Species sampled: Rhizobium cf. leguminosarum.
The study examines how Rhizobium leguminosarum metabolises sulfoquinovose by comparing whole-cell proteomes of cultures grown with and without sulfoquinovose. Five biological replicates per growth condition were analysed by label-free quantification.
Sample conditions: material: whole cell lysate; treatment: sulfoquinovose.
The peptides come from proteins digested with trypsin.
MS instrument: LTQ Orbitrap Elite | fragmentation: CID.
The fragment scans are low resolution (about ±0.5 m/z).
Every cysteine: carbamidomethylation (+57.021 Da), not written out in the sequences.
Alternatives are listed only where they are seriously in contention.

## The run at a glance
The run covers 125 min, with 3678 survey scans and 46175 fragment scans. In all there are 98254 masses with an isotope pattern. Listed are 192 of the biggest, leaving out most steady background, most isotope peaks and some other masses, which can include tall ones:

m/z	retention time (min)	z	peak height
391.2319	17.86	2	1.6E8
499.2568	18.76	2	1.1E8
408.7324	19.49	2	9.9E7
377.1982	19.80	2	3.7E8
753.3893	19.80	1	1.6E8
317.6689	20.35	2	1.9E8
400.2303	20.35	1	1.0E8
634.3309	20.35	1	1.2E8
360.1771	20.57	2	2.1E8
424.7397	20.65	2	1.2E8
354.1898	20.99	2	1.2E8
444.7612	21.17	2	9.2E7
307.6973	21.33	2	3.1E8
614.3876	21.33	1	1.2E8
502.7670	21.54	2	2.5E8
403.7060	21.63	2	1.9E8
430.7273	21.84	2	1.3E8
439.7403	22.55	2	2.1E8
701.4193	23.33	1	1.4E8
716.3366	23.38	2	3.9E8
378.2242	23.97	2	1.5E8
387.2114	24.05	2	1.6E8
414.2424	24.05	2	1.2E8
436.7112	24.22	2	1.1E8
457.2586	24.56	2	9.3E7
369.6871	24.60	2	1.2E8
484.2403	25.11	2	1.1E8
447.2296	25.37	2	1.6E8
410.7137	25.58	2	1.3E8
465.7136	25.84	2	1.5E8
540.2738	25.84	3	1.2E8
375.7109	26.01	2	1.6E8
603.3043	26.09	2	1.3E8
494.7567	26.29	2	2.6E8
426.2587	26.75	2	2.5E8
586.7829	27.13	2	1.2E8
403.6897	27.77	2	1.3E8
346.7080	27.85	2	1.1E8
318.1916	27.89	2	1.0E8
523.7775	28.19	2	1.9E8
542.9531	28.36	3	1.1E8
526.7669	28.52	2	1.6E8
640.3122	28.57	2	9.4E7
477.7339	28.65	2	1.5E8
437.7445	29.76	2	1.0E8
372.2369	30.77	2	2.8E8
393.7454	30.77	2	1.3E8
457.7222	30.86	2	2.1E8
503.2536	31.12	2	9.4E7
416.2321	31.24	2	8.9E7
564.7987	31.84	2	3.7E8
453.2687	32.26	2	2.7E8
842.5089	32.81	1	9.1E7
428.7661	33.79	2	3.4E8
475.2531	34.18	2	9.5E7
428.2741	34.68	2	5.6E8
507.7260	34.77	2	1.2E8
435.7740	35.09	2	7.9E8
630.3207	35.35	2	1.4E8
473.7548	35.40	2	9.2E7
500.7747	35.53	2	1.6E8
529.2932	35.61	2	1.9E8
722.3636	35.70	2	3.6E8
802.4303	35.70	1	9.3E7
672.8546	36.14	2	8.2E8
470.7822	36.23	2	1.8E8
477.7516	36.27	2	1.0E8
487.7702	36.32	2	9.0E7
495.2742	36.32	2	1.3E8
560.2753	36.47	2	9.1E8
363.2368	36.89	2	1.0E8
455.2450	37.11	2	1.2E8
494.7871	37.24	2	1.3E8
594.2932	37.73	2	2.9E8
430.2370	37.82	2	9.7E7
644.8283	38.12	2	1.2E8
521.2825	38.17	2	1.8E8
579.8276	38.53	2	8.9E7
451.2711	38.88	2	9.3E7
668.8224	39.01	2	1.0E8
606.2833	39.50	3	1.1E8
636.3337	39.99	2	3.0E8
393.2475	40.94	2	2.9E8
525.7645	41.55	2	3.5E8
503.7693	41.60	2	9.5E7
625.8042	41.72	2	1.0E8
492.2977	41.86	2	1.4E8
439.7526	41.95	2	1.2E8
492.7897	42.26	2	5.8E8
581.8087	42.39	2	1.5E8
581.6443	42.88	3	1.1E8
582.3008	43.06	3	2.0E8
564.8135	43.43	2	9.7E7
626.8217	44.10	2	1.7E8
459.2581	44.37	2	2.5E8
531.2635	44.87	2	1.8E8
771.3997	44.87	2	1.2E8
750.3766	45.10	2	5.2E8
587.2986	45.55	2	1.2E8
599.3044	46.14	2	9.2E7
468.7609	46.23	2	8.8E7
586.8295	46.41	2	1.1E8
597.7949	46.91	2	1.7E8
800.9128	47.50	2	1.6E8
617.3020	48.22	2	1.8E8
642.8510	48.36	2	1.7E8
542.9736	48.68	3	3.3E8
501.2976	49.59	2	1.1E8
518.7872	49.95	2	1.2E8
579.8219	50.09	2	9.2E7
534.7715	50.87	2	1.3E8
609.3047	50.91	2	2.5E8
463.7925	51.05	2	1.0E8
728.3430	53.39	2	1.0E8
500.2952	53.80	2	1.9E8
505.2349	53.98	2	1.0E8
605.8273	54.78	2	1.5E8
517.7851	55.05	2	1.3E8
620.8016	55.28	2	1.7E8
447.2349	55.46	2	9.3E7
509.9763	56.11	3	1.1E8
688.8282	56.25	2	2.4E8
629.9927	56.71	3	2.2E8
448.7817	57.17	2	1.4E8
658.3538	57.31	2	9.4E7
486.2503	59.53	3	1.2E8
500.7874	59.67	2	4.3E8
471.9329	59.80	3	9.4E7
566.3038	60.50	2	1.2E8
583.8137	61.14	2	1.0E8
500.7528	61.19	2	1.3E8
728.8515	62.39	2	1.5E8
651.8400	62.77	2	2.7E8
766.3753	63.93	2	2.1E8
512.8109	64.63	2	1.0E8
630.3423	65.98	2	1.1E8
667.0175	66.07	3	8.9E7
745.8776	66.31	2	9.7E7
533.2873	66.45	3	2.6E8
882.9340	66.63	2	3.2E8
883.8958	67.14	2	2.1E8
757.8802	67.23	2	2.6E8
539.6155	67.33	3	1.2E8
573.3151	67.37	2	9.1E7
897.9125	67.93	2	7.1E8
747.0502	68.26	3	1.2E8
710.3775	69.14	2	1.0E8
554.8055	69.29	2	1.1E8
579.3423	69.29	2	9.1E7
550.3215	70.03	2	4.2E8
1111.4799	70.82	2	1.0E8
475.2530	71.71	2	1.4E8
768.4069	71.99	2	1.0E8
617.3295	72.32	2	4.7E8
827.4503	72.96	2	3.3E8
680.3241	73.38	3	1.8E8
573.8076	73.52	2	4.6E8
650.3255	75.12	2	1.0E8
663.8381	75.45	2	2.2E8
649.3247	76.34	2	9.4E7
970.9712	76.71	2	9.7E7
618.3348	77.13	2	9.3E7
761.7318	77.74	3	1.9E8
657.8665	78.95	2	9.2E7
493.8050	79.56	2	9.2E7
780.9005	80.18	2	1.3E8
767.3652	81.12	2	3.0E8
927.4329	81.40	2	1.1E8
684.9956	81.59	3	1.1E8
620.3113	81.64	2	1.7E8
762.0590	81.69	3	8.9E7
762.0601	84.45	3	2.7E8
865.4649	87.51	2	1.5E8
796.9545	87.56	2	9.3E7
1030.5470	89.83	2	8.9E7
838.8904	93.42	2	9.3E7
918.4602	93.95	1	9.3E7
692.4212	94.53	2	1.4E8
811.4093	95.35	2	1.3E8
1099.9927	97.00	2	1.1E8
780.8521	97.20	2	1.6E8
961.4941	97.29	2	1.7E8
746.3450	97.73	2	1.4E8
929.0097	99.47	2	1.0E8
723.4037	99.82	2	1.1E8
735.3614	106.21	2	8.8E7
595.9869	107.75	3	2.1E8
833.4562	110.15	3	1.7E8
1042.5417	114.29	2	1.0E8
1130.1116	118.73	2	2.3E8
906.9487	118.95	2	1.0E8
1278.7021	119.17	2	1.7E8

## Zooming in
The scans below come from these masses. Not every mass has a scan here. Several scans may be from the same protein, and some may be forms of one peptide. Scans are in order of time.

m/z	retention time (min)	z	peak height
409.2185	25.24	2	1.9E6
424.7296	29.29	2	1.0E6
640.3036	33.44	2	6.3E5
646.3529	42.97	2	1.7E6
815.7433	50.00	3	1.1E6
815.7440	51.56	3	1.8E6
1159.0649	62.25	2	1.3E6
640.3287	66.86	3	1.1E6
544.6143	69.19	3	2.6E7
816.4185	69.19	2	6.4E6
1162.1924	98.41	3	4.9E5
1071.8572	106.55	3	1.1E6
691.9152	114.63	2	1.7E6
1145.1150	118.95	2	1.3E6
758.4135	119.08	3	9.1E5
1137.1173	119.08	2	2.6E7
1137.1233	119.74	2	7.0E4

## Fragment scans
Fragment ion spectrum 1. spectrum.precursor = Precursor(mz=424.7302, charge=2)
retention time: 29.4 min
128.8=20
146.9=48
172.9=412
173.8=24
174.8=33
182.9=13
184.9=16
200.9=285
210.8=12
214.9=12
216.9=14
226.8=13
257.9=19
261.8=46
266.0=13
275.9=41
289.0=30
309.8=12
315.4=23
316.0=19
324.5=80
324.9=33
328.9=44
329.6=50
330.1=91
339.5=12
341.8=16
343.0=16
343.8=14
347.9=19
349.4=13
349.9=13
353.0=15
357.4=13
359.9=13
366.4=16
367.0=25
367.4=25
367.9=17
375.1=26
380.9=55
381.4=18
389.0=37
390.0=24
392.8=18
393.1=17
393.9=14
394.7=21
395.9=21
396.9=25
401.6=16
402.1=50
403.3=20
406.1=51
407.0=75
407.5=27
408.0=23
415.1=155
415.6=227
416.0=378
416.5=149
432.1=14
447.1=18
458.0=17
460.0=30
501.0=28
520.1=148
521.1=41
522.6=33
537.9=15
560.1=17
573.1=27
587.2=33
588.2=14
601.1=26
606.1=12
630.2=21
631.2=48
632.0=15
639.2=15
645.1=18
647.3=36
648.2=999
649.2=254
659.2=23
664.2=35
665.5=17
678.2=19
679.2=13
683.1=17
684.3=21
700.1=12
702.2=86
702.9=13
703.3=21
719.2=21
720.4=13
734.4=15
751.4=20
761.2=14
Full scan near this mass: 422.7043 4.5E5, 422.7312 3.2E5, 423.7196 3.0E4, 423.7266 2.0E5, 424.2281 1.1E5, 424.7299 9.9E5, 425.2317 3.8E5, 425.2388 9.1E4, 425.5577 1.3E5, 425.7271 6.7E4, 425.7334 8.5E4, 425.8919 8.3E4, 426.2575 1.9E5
Fragment matches: 146.9 y1 | 275.9 y2 | 416.0 p-H2O^2+ | 573.1 b6 | 702.2 b7
ID: VAM[Oxidation]AALEK (0.60)

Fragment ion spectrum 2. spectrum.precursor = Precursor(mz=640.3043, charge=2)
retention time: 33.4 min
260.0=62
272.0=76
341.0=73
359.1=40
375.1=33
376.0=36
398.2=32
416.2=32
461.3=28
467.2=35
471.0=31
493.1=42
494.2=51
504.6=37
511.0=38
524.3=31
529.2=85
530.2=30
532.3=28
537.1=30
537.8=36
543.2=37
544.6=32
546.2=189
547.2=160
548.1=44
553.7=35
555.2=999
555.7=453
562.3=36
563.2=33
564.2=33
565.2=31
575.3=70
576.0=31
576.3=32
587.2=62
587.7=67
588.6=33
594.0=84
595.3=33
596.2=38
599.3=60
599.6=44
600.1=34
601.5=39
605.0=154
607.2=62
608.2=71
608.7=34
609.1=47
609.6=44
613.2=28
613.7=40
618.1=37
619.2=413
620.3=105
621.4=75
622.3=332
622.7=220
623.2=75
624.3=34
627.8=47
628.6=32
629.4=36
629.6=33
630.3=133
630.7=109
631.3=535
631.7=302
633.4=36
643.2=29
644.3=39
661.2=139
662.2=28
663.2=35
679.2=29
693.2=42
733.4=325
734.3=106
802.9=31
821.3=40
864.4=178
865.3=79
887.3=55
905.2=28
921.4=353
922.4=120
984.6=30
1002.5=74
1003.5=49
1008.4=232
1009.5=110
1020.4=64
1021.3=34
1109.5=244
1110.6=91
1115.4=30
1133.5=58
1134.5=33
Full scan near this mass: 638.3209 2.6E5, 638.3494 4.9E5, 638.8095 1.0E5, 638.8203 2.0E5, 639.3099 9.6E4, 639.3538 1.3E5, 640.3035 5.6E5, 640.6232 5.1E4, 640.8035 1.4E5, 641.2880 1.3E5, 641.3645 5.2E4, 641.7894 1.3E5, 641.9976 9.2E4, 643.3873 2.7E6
Fragment matches: 359.1 b4 | 375.1 y3 | 398.2 b5-H2O | 416.2 b5 | 529.2 b6-H2O | 530.2 b6-H2O iso1 | 546.2 y10-H2O^2+ | 555.2 y10^2+ | 605.0 y11^2+ | 619.2 y5 | 620.3 y5 iso1 | 631.3 p-H2O^2+ | 643.2 b7-H2O | 644.3 b7-NH3 | 661.2 b7 | 662.2 b7 iso1 | 733.4 y6 | 734.3 y6 iso1 | 864.4 y7 | 865.3 y7 iso1 | 887.3 b9-H2O | 921.4 y8 | 922.4 y8 iso1 | 1002.5 b10-H2O | 1008.4 y9 | 1009.5 y9 iso1 | 1020.4 b10 | 1021.3 b10 iso1 | 1109.5 y10 | 1110.6 y10 iso1 | 1115.4 b11-H2O | 1133.5 b11 | 1134.5 b11 iso1
ID: AVTSGMNPM[Oxidation]DLK (0.99)
Source protein: Chaperonin GroEL 2 (groEL2, Q9L691, Rhizobium leguminosarum)

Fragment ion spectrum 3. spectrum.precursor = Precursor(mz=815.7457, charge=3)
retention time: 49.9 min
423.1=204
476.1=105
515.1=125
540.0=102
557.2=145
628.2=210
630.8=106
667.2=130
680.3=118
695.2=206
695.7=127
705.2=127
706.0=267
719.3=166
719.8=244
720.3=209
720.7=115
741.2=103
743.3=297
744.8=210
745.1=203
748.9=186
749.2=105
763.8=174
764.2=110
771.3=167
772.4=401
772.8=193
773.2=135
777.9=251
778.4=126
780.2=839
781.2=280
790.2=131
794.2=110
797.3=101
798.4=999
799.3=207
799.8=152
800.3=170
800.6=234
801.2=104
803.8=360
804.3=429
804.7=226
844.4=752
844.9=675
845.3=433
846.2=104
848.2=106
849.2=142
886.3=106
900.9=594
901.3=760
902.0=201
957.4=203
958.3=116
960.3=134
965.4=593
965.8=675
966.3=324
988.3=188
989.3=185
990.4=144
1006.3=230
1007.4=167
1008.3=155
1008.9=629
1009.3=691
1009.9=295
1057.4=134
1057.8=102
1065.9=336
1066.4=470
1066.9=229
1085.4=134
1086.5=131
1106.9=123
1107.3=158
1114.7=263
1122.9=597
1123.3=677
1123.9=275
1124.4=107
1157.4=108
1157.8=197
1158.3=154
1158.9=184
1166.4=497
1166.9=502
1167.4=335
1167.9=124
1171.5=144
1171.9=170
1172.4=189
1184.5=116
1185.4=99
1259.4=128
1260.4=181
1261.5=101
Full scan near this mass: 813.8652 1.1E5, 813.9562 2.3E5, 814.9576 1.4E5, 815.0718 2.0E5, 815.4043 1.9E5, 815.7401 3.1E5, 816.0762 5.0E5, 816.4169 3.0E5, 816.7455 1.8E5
Fragment matches: no assignments
ID: no confident match

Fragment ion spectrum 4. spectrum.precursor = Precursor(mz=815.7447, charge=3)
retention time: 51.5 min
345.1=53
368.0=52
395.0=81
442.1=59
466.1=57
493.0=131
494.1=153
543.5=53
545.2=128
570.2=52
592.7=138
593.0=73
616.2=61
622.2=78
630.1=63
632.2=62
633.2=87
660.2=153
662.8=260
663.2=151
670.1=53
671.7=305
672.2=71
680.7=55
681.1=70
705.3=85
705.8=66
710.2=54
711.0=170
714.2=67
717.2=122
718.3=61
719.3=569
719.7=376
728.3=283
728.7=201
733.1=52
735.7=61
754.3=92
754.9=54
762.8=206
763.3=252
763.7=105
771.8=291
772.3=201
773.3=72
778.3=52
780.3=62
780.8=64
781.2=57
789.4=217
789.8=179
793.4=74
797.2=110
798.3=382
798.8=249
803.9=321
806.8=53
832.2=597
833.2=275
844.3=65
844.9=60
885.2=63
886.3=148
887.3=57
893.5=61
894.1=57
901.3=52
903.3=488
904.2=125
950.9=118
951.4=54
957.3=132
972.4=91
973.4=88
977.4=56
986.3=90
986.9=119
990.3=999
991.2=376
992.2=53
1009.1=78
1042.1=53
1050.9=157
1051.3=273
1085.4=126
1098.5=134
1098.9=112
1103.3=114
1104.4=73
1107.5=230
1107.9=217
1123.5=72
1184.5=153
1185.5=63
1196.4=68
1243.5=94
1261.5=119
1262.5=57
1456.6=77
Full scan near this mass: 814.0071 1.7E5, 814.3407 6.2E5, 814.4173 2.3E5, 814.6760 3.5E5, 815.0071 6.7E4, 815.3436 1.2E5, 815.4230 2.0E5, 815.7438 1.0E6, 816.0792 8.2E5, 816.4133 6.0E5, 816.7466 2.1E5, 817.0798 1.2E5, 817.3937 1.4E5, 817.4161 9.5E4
Fragment matches: 345.1 y3 | 545.2 y5 | 592.7 b11^2+ | 660.2 y6 | 662.8 b13-H2O^2+ | 671.7 b13^2+ | 680.7 y14^2+ | 717.2 y7 | 718.3 y7 iso1 | 719.3 b14-H2O^2+ | 728.3 b14^2+ | 762.8 b15-H2O^2+ | 780.3 y16^2+ | 798.3 b16-H2O^2+ | 832.2 y8 | 833.2 y8 iso1 | 886.3 b8 | 887.3 b8 iso1 | 893.5 b18^2+ | 901.3 y18^2+ | 903.3 y9 | 904.2 y9 iso1 | 950.9 b19^2+ | 957.3 b9 | 972.4 y10-H2O | 986.9 b20^2+ | 990.3 y10 | 991.2 y10 iso1 | 1051.3 b21^2+ | 1085.4 b10 or y11-H2O | 1098.5 b22-H2O^2+ | 1103.3 y11 | 1104.4 y11 iso1 | 1107.5 b22^2+ | 1184.5 b11 | 1185.5 b11 iso1 | 1261.5 y13 | 1262.5 y13 iso1
ID: KISNNSEIAQVGTISAN[Deamidated]GDAEIGR (0.98)
Source protein: Chaperonin GroEL 2 (groEL2, Q9L691, Rhizobium leguminosarum)

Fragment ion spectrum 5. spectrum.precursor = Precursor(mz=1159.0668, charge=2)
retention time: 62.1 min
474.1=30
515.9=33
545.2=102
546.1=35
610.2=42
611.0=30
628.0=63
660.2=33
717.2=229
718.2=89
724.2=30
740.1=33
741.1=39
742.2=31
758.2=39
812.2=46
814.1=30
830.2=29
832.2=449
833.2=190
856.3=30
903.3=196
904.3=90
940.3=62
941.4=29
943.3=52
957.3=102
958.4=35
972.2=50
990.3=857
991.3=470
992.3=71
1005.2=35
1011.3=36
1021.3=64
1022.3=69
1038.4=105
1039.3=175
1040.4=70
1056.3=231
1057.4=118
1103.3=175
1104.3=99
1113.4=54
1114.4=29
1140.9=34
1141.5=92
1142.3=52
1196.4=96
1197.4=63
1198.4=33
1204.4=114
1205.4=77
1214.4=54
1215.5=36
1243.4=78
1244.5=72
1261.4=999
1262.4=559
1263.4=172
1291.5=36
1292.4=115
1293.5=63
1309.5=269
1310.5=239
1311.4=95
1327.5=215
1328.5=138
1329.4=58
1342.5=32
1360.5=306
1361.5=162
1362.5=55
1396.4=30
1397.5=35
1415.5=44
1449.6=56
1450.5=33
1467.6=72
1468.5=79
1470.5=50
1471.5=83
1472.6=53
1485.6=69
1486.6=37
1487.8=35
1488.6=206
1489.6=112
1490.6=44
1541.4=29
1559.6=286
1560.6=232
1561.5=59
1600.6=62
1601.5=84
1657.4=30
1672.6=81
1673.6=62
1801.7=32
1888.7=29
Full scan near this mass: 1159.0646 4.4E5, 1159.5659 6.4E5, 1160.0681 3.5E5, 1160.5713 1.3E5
Relative to scan 4, the neutral mass is about 128.09 Da lighter. Recurring here: that scan's y5, y6, y7, y8, y9, y10, y11 and y13. Moved by the same mass: scan 4's b8 to 758.2 (b7 here), b11 to 1056.3 (b10 here).
Fragment matches: 474.1 y4 | 515.9 b5 | 545.2 y5 | 546.1 y5 iso1 | 628.0 b6-NH3 | 660.2 y6 | 717.2 y7 | 718.2 y7 iso1 | 740.1 b7-H2O | 741.1 b7-NH3 | 758.2 b7 | 812.2 b8-NH3 | 814.1 y8-H2O | 832.2 y8 | 833.2 y8 iso1 | 903.3 y9 | 904.3 y9 iso1 | 940.3 b9-NH3 | 941.4 b9-NH3 iso1 | 957.3 b9 | 958.4 b9 iso1 | 972.2 y10-H2O | 990.3 y10 | 991.3 y10 iso1 | 1038.4 b10-H2O | 1039.3 b10-NH3 | 1040.4 b10-NH3 iso1 | 1056.3 b10 | 1057.4 b10 iso1 | 1103.3 y11 | 1104.3 y11 iso1 | 1113.4 b11 | 1114.4 b11 iso1 | 1196.4 b12-H2O | 1204.4 y12 | 1205.4 y12 iso1 | 1214.4 b12 | 1215.5 b12 iso1 | 1243.4 y13-H2O | 1261.4 y13 | 1262.4 y13 iso1 | 1309.5 b13-H2O | 1327.5 b13 | 1328.5 b13 iso1 | 1342.5 y14-H2O | 1360.5 y14 | 1361.5 y14 iso1 | 1397.5 b14-NH3 | 1467.6 b15-H2O | 1468.5 b15-NH3 | 1470.5 y15-H2O | 1471.5 y15-NH3 | 1472.6 y15-NH3 iso1 | 1485.6 b15 | 1486.6 b15 iso1 | 1488.6 y15 | 1489.6 y15 iso1 | 1559.6 y16 | 1560.6 y16 iso1 | 1600.6 b16 | 1672.6 y17 | 1673.6 y17 iso1 | 1801.7 y18 | 1888.7 y19
ID: ISNNSEIAQVGTISAN[Deamidated]GDAEIGR (0.98)
Source protein: Chaperonin GroEL 2 (groEL2, Q9L691, Rhizobium leguminosarum)

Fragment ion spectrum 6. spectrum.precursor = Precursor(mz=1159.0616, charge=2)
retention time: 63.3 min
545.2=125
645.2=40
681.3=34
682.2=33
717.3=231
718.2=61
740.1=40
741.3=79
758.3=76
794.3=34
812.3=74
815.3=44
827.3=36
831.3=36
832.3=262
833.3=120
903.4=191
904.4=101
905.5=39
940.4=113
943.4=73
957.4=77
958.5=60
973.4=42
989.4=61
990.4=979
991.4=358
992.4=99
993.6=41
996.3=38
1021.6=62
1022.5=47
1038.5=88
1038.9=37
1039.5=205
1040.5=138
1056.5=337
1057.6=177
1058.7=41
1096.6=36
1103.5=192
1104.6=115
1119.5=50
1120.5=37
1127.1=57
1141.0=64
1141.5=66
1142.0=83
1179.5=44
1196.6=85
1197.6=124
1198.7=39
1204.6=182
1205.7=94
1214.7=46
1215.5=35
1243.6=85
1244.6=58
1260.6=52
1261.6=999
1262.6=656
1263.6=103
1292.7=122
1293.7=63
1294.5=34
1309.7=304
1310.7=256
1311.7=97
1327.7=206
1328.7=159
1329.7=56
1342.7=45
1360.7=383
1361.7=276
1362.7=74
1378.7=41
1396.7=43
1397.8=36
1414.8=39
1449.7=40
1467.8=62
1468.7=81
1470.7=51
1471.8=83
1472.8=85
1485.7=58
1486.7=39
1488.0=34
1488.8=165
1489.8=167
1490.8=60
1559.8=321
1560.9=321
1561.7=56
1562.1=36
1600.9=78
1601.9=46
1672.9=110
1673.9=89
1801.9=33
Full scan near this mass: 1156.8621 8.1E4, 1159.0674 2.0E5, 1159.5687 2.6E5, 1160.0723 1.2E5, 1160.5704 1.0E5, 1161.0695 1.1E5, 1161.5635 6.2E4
Same precursor as scan 5. Recurring here: scan 5's y11, y12, y13, y14, y15, y16, y17 and y18.
Fragment matches: 545.2 y5 | 645.2 b6 | 717.3 y7 | 718.2 y7 iso1 | 741.3 b7-NH3 | 758.3 b7 | 812.3 b8-NH3 | 815.3 y8-NH3 | 832.3 y8 | 833.3 y8 iso1 | 903.4 y9 | 904.4 y9 iso1 | 940.4 b9-NH3 | 957.4 b9 | 958.5 b9 iso1 | 973.4 y10-NH3 | 990.4 y10 | 991.4 y10 iso1 | 1038.5 b10-H2O | 1039.5 b10-NH3 | 1040.5 b10-NH3 iso1 | 1056.5 b10 | 1057.6 b10 iso1 | 1096.6 b11-NH3 | 1103.5 y11 | 1104.6 y11 iso1 | 1196.6 b12-H2O | 1197.6 b12-NH3 | 1198.7 b12-NH3 iso1 | 1204.6 y12 | 1205.7 y12 iso1 | 1214.7 b12 | 1243.6 y13-H2O | 1261.6 y13 | 1262.6 y13 iso1 | 1309.7 b13-H2O | 1310.7 b13-H2O iso1 | 1327.7 b13 | 1328.7 b13 iso1 | 1342.7 y14-H2O | 1360.7 y14 | 1361.7 y14 iso1 | 1396.7 b14-H2O | 1414.8 b14 | 1467.8 b15-H2O | 1468.7 b15-NH3 | 1470.7 y15-H2O | 1471.8 y15-NH3 | 1472.8 y15-NH3 iso1 | 1485.7 b15 | 1486.7 b15 iso1 | 1488.8 y15 | 1489.8 y15 iso1 | 1559.8 y16 | 1560.9 y16 iso1 | 1600.9 b16 | 1601.9 b16 iso1 | 1672.9 y17 | 1673.9 y17 iso1 | 1801.9 y18
ID: ISNNSEIAQVGTISAN[Deamidated]GDAEIGR (0.98)
Source protein: Chaperonin GroEL 2 (groEL2, Q9L691, Rhizobium leguminosarum)

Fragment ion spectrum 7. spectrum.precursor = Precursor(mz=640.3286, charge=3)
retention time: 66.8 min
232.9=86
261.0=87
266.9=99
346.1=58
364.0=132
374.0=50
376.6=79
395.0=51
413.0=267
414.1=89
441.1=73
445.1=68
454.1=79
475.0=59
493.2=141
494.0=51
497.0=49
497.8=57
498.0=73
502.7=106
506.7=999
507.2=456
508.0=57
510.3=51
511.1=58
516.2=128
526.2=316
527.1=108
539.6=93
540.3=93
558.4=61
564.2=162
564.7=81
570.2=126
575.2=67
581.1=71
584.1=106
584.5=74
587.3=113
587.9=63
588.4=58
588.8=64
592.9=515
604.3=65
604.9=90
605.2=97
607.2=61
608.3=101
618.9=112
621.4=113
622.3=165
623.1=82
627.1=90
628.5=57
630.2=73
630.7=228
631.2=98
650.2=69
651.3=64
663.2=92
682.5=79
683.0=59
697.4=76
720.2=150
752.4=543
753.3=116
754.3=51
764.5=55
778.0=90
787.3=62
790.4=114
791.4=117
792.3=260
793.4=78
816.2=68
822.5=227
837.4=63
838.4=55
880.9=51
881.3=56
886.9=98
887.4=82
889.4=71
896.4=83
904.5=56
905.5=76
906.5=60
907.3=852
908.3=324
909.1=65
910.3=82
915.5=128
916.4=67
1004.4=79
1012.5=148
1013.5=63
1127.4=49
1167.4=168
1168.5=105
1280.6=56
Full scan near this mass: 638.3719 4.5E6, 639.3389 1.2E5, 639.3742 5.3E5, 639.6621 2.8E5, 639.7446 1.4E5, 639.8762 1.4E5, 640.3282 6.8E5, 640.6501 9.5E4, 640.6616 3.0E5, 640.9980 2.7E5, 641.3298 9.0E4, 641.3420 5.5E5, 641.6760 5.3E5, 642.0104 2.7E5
Fragment matches: 413.0 y3 | 414.1 y3 iso1 | 454.1 b7^2+ | 502.7 b8^2+ | 506.7 y8^2+ | 516.2 b4 | 526.2 y4 | 527.1 y4 iso1 | 564.2 y9^2+ | 584.1 b9^2+ | 622.3 y5-NH3 | 623.1 y5-NH3 iso1 | 663.2 b5 | 697.4 b11^2+ | 752.4 y6 | 753.3 y6 iso1 | 792.3 b6 | 793.4 b6 iso1 | 822.5 b13^2+ | 886.9 b14^2+ | 907.3 b7 | 908.3 b7 iso1 | 915.5 y7 | 916.4 y7 iso1 | 1004.4 b8 | 1012.5 y8 | 1013.5 y8 iso1 | 1167.4 b9 | 1168.5 b9 iso1 | 1280.6 b10
ID: MRVEFEDPYILIHEK (0.99)
Source protein: Chaperonin GroEL 2 (groEL2, Q9L691, Rhizobium leguminosarum)

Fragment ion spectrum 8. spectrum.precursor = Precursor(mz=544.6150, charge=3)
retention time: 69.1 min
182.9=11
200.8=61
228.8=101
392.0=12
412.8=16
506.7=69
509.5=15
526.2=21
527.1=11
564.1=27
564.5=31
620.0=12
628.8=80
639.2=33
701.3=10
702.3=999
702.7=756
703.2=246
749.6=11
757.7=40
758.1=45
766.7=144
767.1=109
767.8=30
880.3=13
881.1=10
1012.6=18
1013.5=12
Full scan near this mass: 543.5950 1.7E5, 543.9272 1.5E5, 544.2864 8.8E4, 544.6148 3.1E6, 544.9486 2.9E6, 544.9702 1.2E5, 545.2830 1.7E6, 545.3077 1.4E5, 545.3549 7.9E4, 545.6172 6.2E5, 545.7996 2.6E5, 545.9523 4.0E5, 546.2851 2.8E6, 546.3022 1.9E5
Compared with scan 7, this peptide measures about 287.14 Da lighter. Recurring here: scan 7's y4, y8^2+ and y9^2+. Moved by the same mass: that scan's b4 to 228.8 (b2 here), b9 to 880.3 (b7 here).
Fragment matches: 200.8 a2 | 228.8 b2 | 506.7 y8^2+ | 526.2 y4 | 564.5 y9^2+ | 628.8 y10^2+ | 639.2 y5 | 702.3 y11^2+ | 757.7 y12-H2O^2+ | 766.7 y12^2+ | 880.3 b7
ID: VEFEDPYILIHEK (0.99)
Source protein: Chaperonin GroEL 2 (groEL2, Q9L691, Rhizobium leguminosarum)

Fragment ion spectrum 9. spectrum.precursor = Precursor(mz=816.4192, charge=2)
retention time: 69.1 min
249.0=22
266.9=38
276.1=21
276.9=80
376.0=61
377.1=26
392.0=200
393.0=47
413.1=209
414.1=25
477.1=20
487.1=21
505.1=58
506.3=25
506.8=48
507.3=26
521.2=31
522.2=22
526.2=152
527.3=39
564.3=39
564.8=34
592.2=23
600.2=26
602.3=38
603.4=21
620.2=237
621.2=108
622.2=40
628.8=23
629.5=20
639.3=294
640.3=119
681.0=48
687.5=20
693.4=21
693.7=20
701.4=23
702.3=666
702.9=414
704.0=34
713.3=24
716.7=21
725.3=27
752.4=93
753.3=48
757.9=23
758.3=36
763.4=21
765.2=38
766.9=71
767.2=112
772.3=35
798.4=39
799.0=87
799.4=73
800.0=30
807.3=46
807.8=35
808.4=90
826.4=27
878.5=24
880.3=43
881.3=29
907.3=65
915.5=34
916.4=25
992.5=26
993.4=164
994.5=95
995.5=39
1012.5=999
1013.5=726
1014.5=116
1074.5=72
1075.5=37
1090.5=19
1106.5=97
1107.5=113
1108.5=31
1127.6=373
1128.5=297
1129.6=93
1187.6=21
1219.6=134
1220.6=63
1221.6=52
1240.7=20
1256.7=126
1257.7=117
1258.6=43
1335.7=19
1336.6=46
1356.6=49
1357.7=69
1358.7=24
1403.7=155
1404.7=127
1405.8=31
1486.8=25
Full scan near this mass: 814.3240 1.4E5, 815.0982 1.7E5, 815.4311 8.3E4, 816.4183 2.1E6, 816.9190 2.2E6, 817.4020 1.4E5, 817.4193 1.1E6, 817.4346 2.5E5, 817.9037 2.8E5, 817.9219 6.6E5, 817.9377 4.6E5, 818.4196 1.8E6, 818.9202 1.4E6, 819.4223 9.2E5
The same neutral mass as scan 8, in a different charge state and at about the same time. Recurring here: that scan's b7, y4, y5, y8^2+, y9^2+, y10^2+ and y11^2+.
Fragment matches: 276.1 y2 | 413.1 y3 | 414.1 y3 iso1 | 477.1 a4 | 487.1 b4-H2O | 505.1 b4 | 506.8 y8^2+ | 526.2 y4 | 527.3 y4 iso1 | 564.3 y9^2+ | 592.2 a5 | 602.3 b5-H2O | 620.2 b5 | 621.2 b5 iso1 | 628.8 y10^2+ | 639.3 y5 | 640.3 y5 iso1 | 702.3 y11^2+ | 752.4 y6 | 753.3 y6 iso1 | 767.2 y12^2+ | 808.4 p-NH3^2+ | 880.3 b7 | 881.3 b7 iso1 | 915.5 y7 | 916.4 y7 iso1 | 993.4 b8 | 994.5 b8 iso1 | 1012.5 y8 | 1013.5 y8 iso1 | 1106.5 b9 | 1127.6 y9 | 1128.5 y9 iso1 | 1219.6 b10 | 1220.6 b10 iso1 | 1256.7 y10 | 1257.7 y10 iso1 | 1356.6 b11 | 1403.7 y11 | 1404.7 y11 iso1
ID: VEFEDPYILIHEK (0.99)
Source protein: Chaperonin GroEL 2 (groEL2, Q9L691, Rhizobium leguminosarum)

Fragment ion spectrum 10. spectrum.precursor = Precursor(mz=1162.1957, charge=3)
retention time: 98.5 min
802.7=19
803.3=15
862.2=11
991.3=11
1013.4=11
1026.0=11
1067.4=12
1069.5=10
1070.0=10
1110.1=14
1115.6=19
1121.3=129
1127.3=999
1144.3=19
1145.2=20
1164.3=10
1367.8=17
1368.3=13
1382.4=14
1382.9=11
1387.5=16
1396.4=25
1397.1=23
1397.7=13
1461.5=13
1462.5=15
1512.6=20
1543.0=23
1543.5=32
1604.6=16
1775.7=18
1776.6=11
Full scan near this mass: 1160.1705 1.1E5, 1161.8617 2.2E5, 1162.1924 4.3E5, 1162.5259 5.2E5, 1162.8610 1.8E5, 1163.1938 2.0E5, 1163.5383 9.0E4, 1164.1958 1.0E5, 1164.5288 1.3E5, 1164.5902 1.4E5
Fragment matches: no assignments
ID: unknown

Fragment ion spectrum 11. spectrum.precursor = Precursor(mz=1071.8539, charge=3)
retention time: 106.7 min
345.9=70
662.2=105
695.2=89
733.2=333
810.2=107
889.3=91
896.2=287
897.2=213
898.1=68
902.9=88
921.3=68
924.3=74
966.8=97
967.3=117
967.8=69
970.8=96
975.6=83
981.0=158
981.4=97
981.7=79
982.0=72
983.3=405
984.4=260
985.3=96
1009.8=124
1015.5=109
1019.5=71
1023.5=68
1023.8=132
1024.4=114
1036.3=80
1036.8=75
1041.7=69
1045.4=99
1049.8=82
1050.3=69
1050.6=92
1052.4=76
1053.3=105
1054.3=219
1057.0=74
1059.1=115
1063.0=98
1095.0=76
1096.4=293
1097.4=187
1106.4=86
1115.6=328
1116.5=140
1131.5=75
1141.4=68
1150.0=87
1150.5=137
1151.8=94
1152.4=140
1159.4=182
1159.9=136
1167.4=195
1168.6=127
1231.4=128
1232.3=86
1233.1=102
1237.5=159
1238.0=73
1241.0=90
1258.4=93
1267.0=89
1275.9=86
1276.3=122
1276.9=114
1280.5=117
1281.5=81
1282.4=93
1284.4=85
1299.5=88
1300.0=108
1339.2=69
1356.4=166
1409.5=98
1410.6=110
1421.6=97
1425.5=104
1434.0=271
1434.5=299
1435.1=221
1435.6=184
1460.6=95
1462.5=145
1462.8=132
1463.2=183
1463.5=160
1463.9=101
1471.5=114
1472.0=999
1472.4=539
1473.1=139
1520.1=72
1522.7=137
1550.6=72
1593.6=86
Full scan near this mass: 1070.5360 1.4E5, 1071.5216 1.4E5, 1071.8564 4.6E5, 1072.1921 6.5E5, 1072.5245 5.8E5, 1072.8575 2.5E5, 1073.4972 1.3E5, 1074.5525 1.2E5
Fragment matches: no assignments
ID: unidentified

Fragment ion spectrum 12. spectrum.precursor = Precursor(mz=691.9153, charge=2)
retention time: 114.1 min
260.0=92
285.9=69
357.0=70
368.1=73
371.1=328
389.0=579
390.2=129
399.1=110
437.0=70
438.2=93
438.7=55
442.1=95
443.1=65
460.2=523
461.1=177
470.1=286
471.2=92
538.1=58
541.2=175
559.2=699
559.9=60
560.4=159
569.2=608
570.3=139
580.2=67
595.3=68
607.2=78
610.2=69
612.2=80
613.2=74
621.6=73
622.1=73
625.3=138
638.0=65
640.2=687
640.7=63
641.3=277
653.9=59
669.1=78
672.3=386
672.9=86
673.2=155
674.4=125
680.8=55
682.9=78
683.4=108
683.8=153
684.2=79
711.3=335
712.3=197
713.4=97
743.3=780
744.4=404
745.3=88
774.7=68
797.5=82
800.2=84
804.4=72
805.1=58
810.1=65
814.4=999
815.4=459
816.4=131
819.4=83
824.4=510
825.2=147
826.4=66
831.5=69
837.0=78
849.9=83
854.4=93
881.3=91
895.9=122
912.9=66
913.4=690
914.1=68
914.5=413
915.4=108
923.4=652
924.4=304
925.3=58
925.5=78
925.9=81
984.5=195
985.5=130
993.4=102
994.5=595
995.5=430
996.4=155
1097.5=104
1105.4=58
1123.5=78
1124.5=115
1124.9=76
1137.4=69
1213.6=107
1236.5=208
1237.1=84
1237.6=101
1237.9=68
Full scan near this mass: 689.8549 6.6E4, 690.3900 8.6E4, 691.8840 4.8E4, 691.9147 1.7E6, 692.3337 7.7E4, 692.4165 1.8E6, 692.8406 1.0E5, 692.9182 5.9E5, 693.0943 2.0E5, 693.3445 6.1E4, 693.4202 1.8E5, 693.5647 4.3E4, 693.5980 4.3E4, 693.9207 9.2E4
Fragment matches: 260.0 y2 | 285.9 b3 | 371.1 a4 or y3-H2O | 389.0 y3 | 390.2 y3 iso1 | 399.1 b4 | 442.1 a5 or y4-H2O | 460.2 y4 | 461.1 y4 iso1 | 470.1 b5 | 471.2 b5 iso1 | 541.2 a6 or y5-H2O | 559.2 y5 | 569.2 b6 | 570.3 b6 iso1 | 612.2 a7 | 640.2 b7 | 672.3 y6 | 682.9 p-H2O^2+ | 711.3 b8 | 712.3 b8 iso1 | 743.3 y7 | 744.4 y7 iso1 | 814.4 y8 | 815.4 y8 iso1 | 824.4 b9 | 913.4 y9 | 923.4 b10 | 924.4 b10 iso1 | 984.5 y10 | 985.5 y10 iso1 | 994.5 b11 | 995.5 b11 iso1 | 1097.5 y11 | 1123.5 b12 | 1236.5 b13
ID: GIDLAVAAIVAELK (0.99)
Source protein: Chaperonin GroEL 2 (groEL2, Q9L691, Rhizobium leguminosarum)

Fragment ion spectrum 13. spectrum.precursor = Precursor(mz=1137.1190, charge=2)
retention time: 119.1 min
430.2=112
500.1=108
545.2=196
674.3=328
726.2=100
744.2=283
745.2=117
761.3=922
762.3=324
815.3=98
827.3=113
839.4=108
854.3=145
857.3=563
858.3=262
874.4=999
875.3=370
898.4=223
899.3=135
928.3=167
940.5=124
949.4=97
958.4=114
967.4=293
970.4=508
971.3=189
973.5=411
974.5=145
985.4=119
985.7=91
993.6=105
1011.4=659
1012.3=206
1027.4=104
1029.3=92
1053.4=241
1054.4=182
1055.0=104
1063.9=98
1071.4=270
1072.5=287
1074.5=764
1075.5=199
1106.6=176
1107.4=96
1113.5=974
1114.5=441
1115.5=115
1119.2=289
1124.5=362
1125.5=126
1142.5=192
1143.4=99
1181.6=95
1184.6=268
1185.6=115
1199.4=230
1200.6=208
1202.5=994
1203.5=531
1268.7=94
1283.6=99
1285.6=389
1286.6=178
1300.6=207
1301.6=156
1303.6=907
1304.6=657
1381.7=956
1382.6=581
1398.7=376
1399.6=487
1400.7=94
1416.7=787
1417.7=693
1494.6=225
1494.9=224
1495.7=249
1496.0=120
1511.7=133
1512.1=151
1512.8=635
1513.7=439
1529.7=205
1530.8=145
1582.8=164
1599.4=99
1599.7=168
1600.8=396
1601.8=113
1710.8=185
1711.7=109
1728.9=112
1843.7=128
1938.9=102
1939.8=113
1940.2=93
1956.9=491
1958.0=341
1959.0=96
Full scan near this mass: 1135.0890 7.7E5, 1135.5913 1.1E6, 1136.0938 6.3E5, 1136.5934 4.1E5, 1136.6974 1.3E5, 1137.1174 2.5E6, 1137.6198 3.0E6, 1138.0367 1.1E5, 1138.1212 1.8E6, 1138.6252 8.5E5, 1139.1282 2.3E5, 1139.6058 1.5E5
Fragment matches: 430.2 y4 | 545.2 y5 | 674.3 y6 | 726.2 b7-H2O | 744.2 b7 | 745.2 b7 iso1 | 761.3 y7 | 762.3 y7 iso1 | 839.4 b8-H2O | 857.3 b8 | 858.3 b8 iso1 | 874.4 y8 | 875.3 y8 iso1 | 970.4 b9 | 971.3 b9 iso1 | 973.5 y9 | 974.5 y9 iso1 | 1071.4 b10 | 1074.5 y10 | 1075.5 y10 iso1 | 1124.5 b11-H2O | 1125.5 b11-H2O iso1 | 1142.5 b11 | 1143.4 b11 iso1 | 1181.6 b12-H2O | 1184.6 y12-H2O | 1199.4 b12 | 1200.6 b12 iso1 | 1202.5 y12 | 1203.5 y12 iso1 | 1300.6 b13 | 1301.6 b13 iso1 | 1303.6 y13 | 1304.6 y13 iso1 | 1381.7 b14-H2O | 1382.6 b14-H2O iso1 | 1399.6 b14 | 1400.7 b14 iso1 | 1416.7 y14 | 1417.7 y14 iso1 | 1512.8 b15 | 1513.7 b15 iso1 | 1529.7 y15 | 1530.8 y15 iso1 | 1599.7 b16 | 1600.8 y16 | 1601.8 y16 iso1 | 1710.8 b17-H2O | 1711.7 b17-H2O iso1 | 1728.9 b17 | 1843.7 b18 | 1938.9 b19-H2O | 1939.8 b19-H2O iso1 | 1956.9 b19 | 1958.0 y19 | 1959.0 y19 iso1
ID: AMLEDIAILTAGTVISEDLGIK (0.99)
Source protein: Chaperonin GroEL 2 (groEL2, Q9L691, Rhizobium leguminosarum)

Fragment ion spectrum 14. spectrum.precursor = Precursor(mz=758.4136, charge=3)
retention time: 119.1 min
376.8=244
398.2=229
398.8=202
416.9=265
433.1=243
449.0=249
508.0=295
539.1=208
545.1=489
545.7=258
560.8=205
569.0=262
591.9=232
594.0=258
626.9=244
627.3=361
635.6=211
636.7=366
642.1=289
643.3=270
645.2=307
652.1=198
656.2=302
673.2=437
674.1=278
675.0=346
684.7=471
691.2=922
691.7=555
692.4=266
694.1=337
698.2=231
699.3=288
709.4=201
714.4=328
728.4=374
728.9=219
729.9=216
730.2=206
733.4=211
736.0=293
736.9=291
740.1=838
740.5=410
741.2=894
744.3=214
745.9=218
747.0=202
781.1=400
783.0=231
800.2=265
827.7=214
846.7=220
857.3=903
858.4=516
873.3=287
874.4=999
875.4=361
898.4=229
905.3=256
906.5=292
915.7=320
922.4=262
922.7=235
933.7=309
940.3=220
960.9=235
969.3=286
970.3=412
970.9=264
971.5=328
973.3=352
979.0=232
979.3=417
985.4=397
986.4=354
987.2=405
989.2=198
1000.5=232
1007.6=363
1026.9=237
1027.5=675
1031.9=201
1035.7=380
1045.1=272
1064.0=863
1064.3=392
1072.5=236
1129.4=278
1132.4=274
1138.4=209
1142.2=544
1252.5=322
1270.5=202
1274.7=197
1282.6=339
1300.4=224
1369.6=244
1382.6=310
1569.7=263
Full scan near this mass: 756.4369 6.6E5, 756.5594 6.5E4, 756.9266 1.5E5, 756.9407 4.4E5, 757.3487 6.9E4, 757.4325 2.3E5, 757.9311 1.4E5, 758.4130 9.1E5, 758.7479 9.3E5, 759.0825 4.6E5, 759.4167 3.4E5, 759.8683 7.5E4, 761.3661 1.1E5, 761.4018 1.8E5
The same neutral mass as scan 13, in a different charge state and at about the same time. The peaks in common include that scan's b7, b9, y5, y8 and y9.
Fragment matches: 545.1 y5 | 652.1 y13^2+ | 673.2 b6 | 691.2 b14-H2O^2+ | 744.3 b7 | 800.2 b16^2+ | 857.3 b8 or y17^2+ | 874.4 y8 | 875.4 y8 iso1 | 922.4 b18^2+ | 970.3 b9 | 973.3 y9 | 979.0 b19^2+ | 1007.6 b20^2+ | 1064.0 b21^2+
ID: AMLEDIAILTAGTVISEDLGIK (0.99)
Source protein: Chaperonin GroEL 2 (groEL2, Q9L691, Rhizobium leguminosarum)

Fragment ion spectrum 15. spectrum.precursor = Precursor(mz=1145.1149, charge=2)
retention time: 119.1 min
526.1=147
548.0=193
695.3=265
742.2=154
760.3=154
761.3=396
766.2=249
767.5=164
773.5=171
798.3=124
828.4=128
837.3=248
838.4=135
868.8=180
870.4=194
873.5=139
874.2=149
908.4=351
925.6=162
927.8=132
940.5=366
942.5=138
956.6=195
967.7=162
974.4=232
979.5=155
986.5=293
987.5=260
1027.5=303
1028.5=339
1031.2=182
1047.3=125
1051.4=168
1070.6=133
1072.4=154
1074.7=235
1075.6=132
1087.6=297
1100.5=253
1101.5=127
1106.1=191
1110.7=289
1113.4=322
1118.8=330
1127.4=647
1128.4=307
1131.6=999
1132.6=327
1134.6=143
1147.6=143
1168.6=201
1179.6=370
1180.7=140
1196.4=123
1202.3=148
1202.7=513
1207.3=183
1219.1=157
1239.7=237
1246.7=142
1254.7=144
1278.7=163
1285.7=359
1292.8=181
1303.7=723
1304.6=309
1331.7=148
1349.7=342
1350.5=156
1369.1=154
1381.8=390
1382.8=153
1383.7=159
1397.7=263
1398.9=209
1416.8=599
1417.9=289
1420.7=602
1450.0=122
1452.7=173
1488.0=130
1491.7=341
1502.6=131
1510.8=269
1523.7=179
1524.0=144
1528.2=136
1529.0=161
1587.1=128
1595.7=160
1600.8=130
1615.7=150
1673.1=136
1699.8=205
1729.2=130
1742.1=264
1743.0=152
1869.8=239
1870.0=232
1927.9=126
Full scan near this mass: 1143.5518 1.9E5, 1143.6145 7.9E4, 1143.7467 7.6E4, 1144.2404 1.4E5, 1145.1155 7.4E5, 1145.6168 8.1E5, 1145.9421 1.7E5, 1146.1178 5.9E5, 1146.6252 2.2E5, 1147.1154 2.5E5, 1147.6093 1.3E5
Compared with scan 13, the neutral mass is about 15.99 Da heavier. The peaks in common include scan 13's y7, y10, y12, y13, y14 and y16. Moved by the same mass: scan 13's b7 to 760.3, b8 to 873.5, b9 to 986.5, b10 to 1087.6, b16 to 1615.7.
Fragment matches: 760.3 b7 | 761.3 y7 | 873.5 b8 | 979.5 y19^2+ | 986.5 b9 | 1074.7 y10 | 1075.6 y10 iso1 | 1087.6 b10 | 1131.6 y11 | 1132.6 y11 iso1 | 1202.7 y12 | 1303.7 y13 | 1304.6 y13 iso1 | 1397.7 b14-H2O | 1398.9 b14-H2O iso1 | 1416.8 y14 | 1417.9 y14 iso1 | 1510.8 b15-H2O | 1600.8 y16 | 1615.7 b16
ID: AM[Oxidation]LEDIAILTAGTVISEDLGIK (0.99)
Source protein: Chaperonin GroEL 2 (groEL2, Q9L691, Rhizobium leguminosarum)

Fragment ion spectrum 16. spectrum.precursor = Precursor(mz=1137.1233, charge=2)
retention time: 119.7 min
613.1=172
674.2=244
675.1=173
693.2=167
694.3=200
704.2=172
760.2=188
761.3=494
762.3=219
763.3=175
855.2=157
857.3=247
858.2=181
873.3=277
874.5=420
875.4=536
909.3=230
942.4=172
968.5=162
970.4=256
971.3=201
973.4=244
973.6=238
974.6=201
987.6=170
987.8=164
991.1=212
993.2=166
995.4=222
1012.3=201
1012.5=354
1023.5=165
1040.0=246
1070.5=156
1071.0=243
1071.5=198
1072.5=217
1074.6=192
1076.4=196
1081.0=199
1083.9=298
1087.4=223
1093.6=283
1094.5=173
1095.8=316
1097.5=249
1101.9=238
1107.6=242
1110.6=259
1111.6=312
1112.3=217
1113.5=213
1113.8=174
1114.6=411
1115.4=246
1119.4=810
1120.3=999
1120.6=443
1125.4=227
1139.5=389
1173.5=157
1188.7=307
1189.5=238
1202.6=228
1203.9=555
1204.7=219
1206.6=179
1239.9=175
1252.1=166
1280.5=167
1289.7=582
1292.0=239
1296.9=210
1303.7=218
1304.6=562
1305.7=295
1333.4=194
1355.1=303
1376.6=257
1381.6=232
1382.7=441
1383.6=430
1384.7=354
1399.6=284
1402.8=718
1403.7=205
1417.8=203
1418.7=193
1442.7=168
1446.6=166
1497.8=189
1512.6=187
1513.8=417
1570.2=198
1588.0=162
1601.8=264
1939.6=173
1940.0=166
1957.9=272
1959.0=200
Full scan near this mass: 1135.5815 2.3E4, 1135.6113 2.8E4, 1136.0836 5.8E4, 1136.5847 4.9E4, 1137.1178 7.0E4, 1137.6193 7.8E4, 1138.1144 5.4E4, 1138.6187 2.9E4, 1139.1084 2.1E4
The same precursor as scan 13. Recurring here: scan 13's y6, y7, y8, y9, y10, y12, y13 and y19.
Fragment matches: 674.2 y6 | 761.3 y7 | 762.3 y7 iso1 | 857.3 b8 | 874.5 y8 | 942.4 a9 | 970.4 b9 | 971.3 b9 iso1 | 973.4 y9 | 1071.5 b10 | 1074.6 y10 | 1202.6 y12 | 1303.7 y13 | 1381.6 b14-H2O | 1399.6 b14 | 1957.9 y19 | 1959.0 y19 iso1
ID: AMLEDIAILTAGTVISEDLGIK (0.90)
Source protein: Chaperonin GroEL 2 (groEL2, Q9L691, Rhizobium leguminosarum)

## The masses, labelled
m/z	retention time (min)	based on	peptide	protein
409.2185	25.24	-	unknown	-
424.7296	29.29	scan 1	VAM[Oxidation]AALEK (uncertain)	-
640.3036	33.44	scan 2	AVTSGMNPM[Oxidation]DLK	groEL2
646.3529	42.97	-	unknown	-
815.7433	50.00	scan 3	unknown	-
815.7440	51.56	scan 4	KISNNSEIAQVGTISAN[Deamidated]GDAEIGR	groEL2
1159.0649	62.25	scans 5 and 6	ISNNSEIAQVGTISAN[Deamidated]GDAEIGR	groEL2
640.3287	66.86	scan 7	MRVEFEDPYILIHEK	groEL2
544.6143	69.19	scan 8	VEFEDPYILIHEK	groEL2
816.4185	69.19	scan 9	VEFEDPYILIHEK	groEL2
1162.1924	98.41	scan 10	unknown	-
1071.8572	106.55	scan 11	unknown	-
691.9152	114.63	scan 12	GIDLAVAAIVAELK	groEL2
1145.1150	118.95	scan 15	AM[Oxidation]LEDIAILTAGTVISEDLGIK	groEL2
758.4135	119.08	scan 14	AMLEDIAILTAGTVISEDLGIK	groEL2
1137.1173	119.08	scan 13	AMLEDIAILTAGTVISEDLGIK	groEL2
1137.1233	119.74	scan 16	AMLEDIAILTAGTVISEDLGIK	groEL2

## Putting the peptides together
- Scans 2, 4, 5, 6, 7, 8, 9, 12, 13, 14, 15 and 16: 7 peptides of Chaperonin GroEL 2 (groEL2, Q9L691, Rhizobium leguminosarum). These scans cover residues 106-117, 119-132, 137-160, 211-225 and 287-308 of its 542 residues.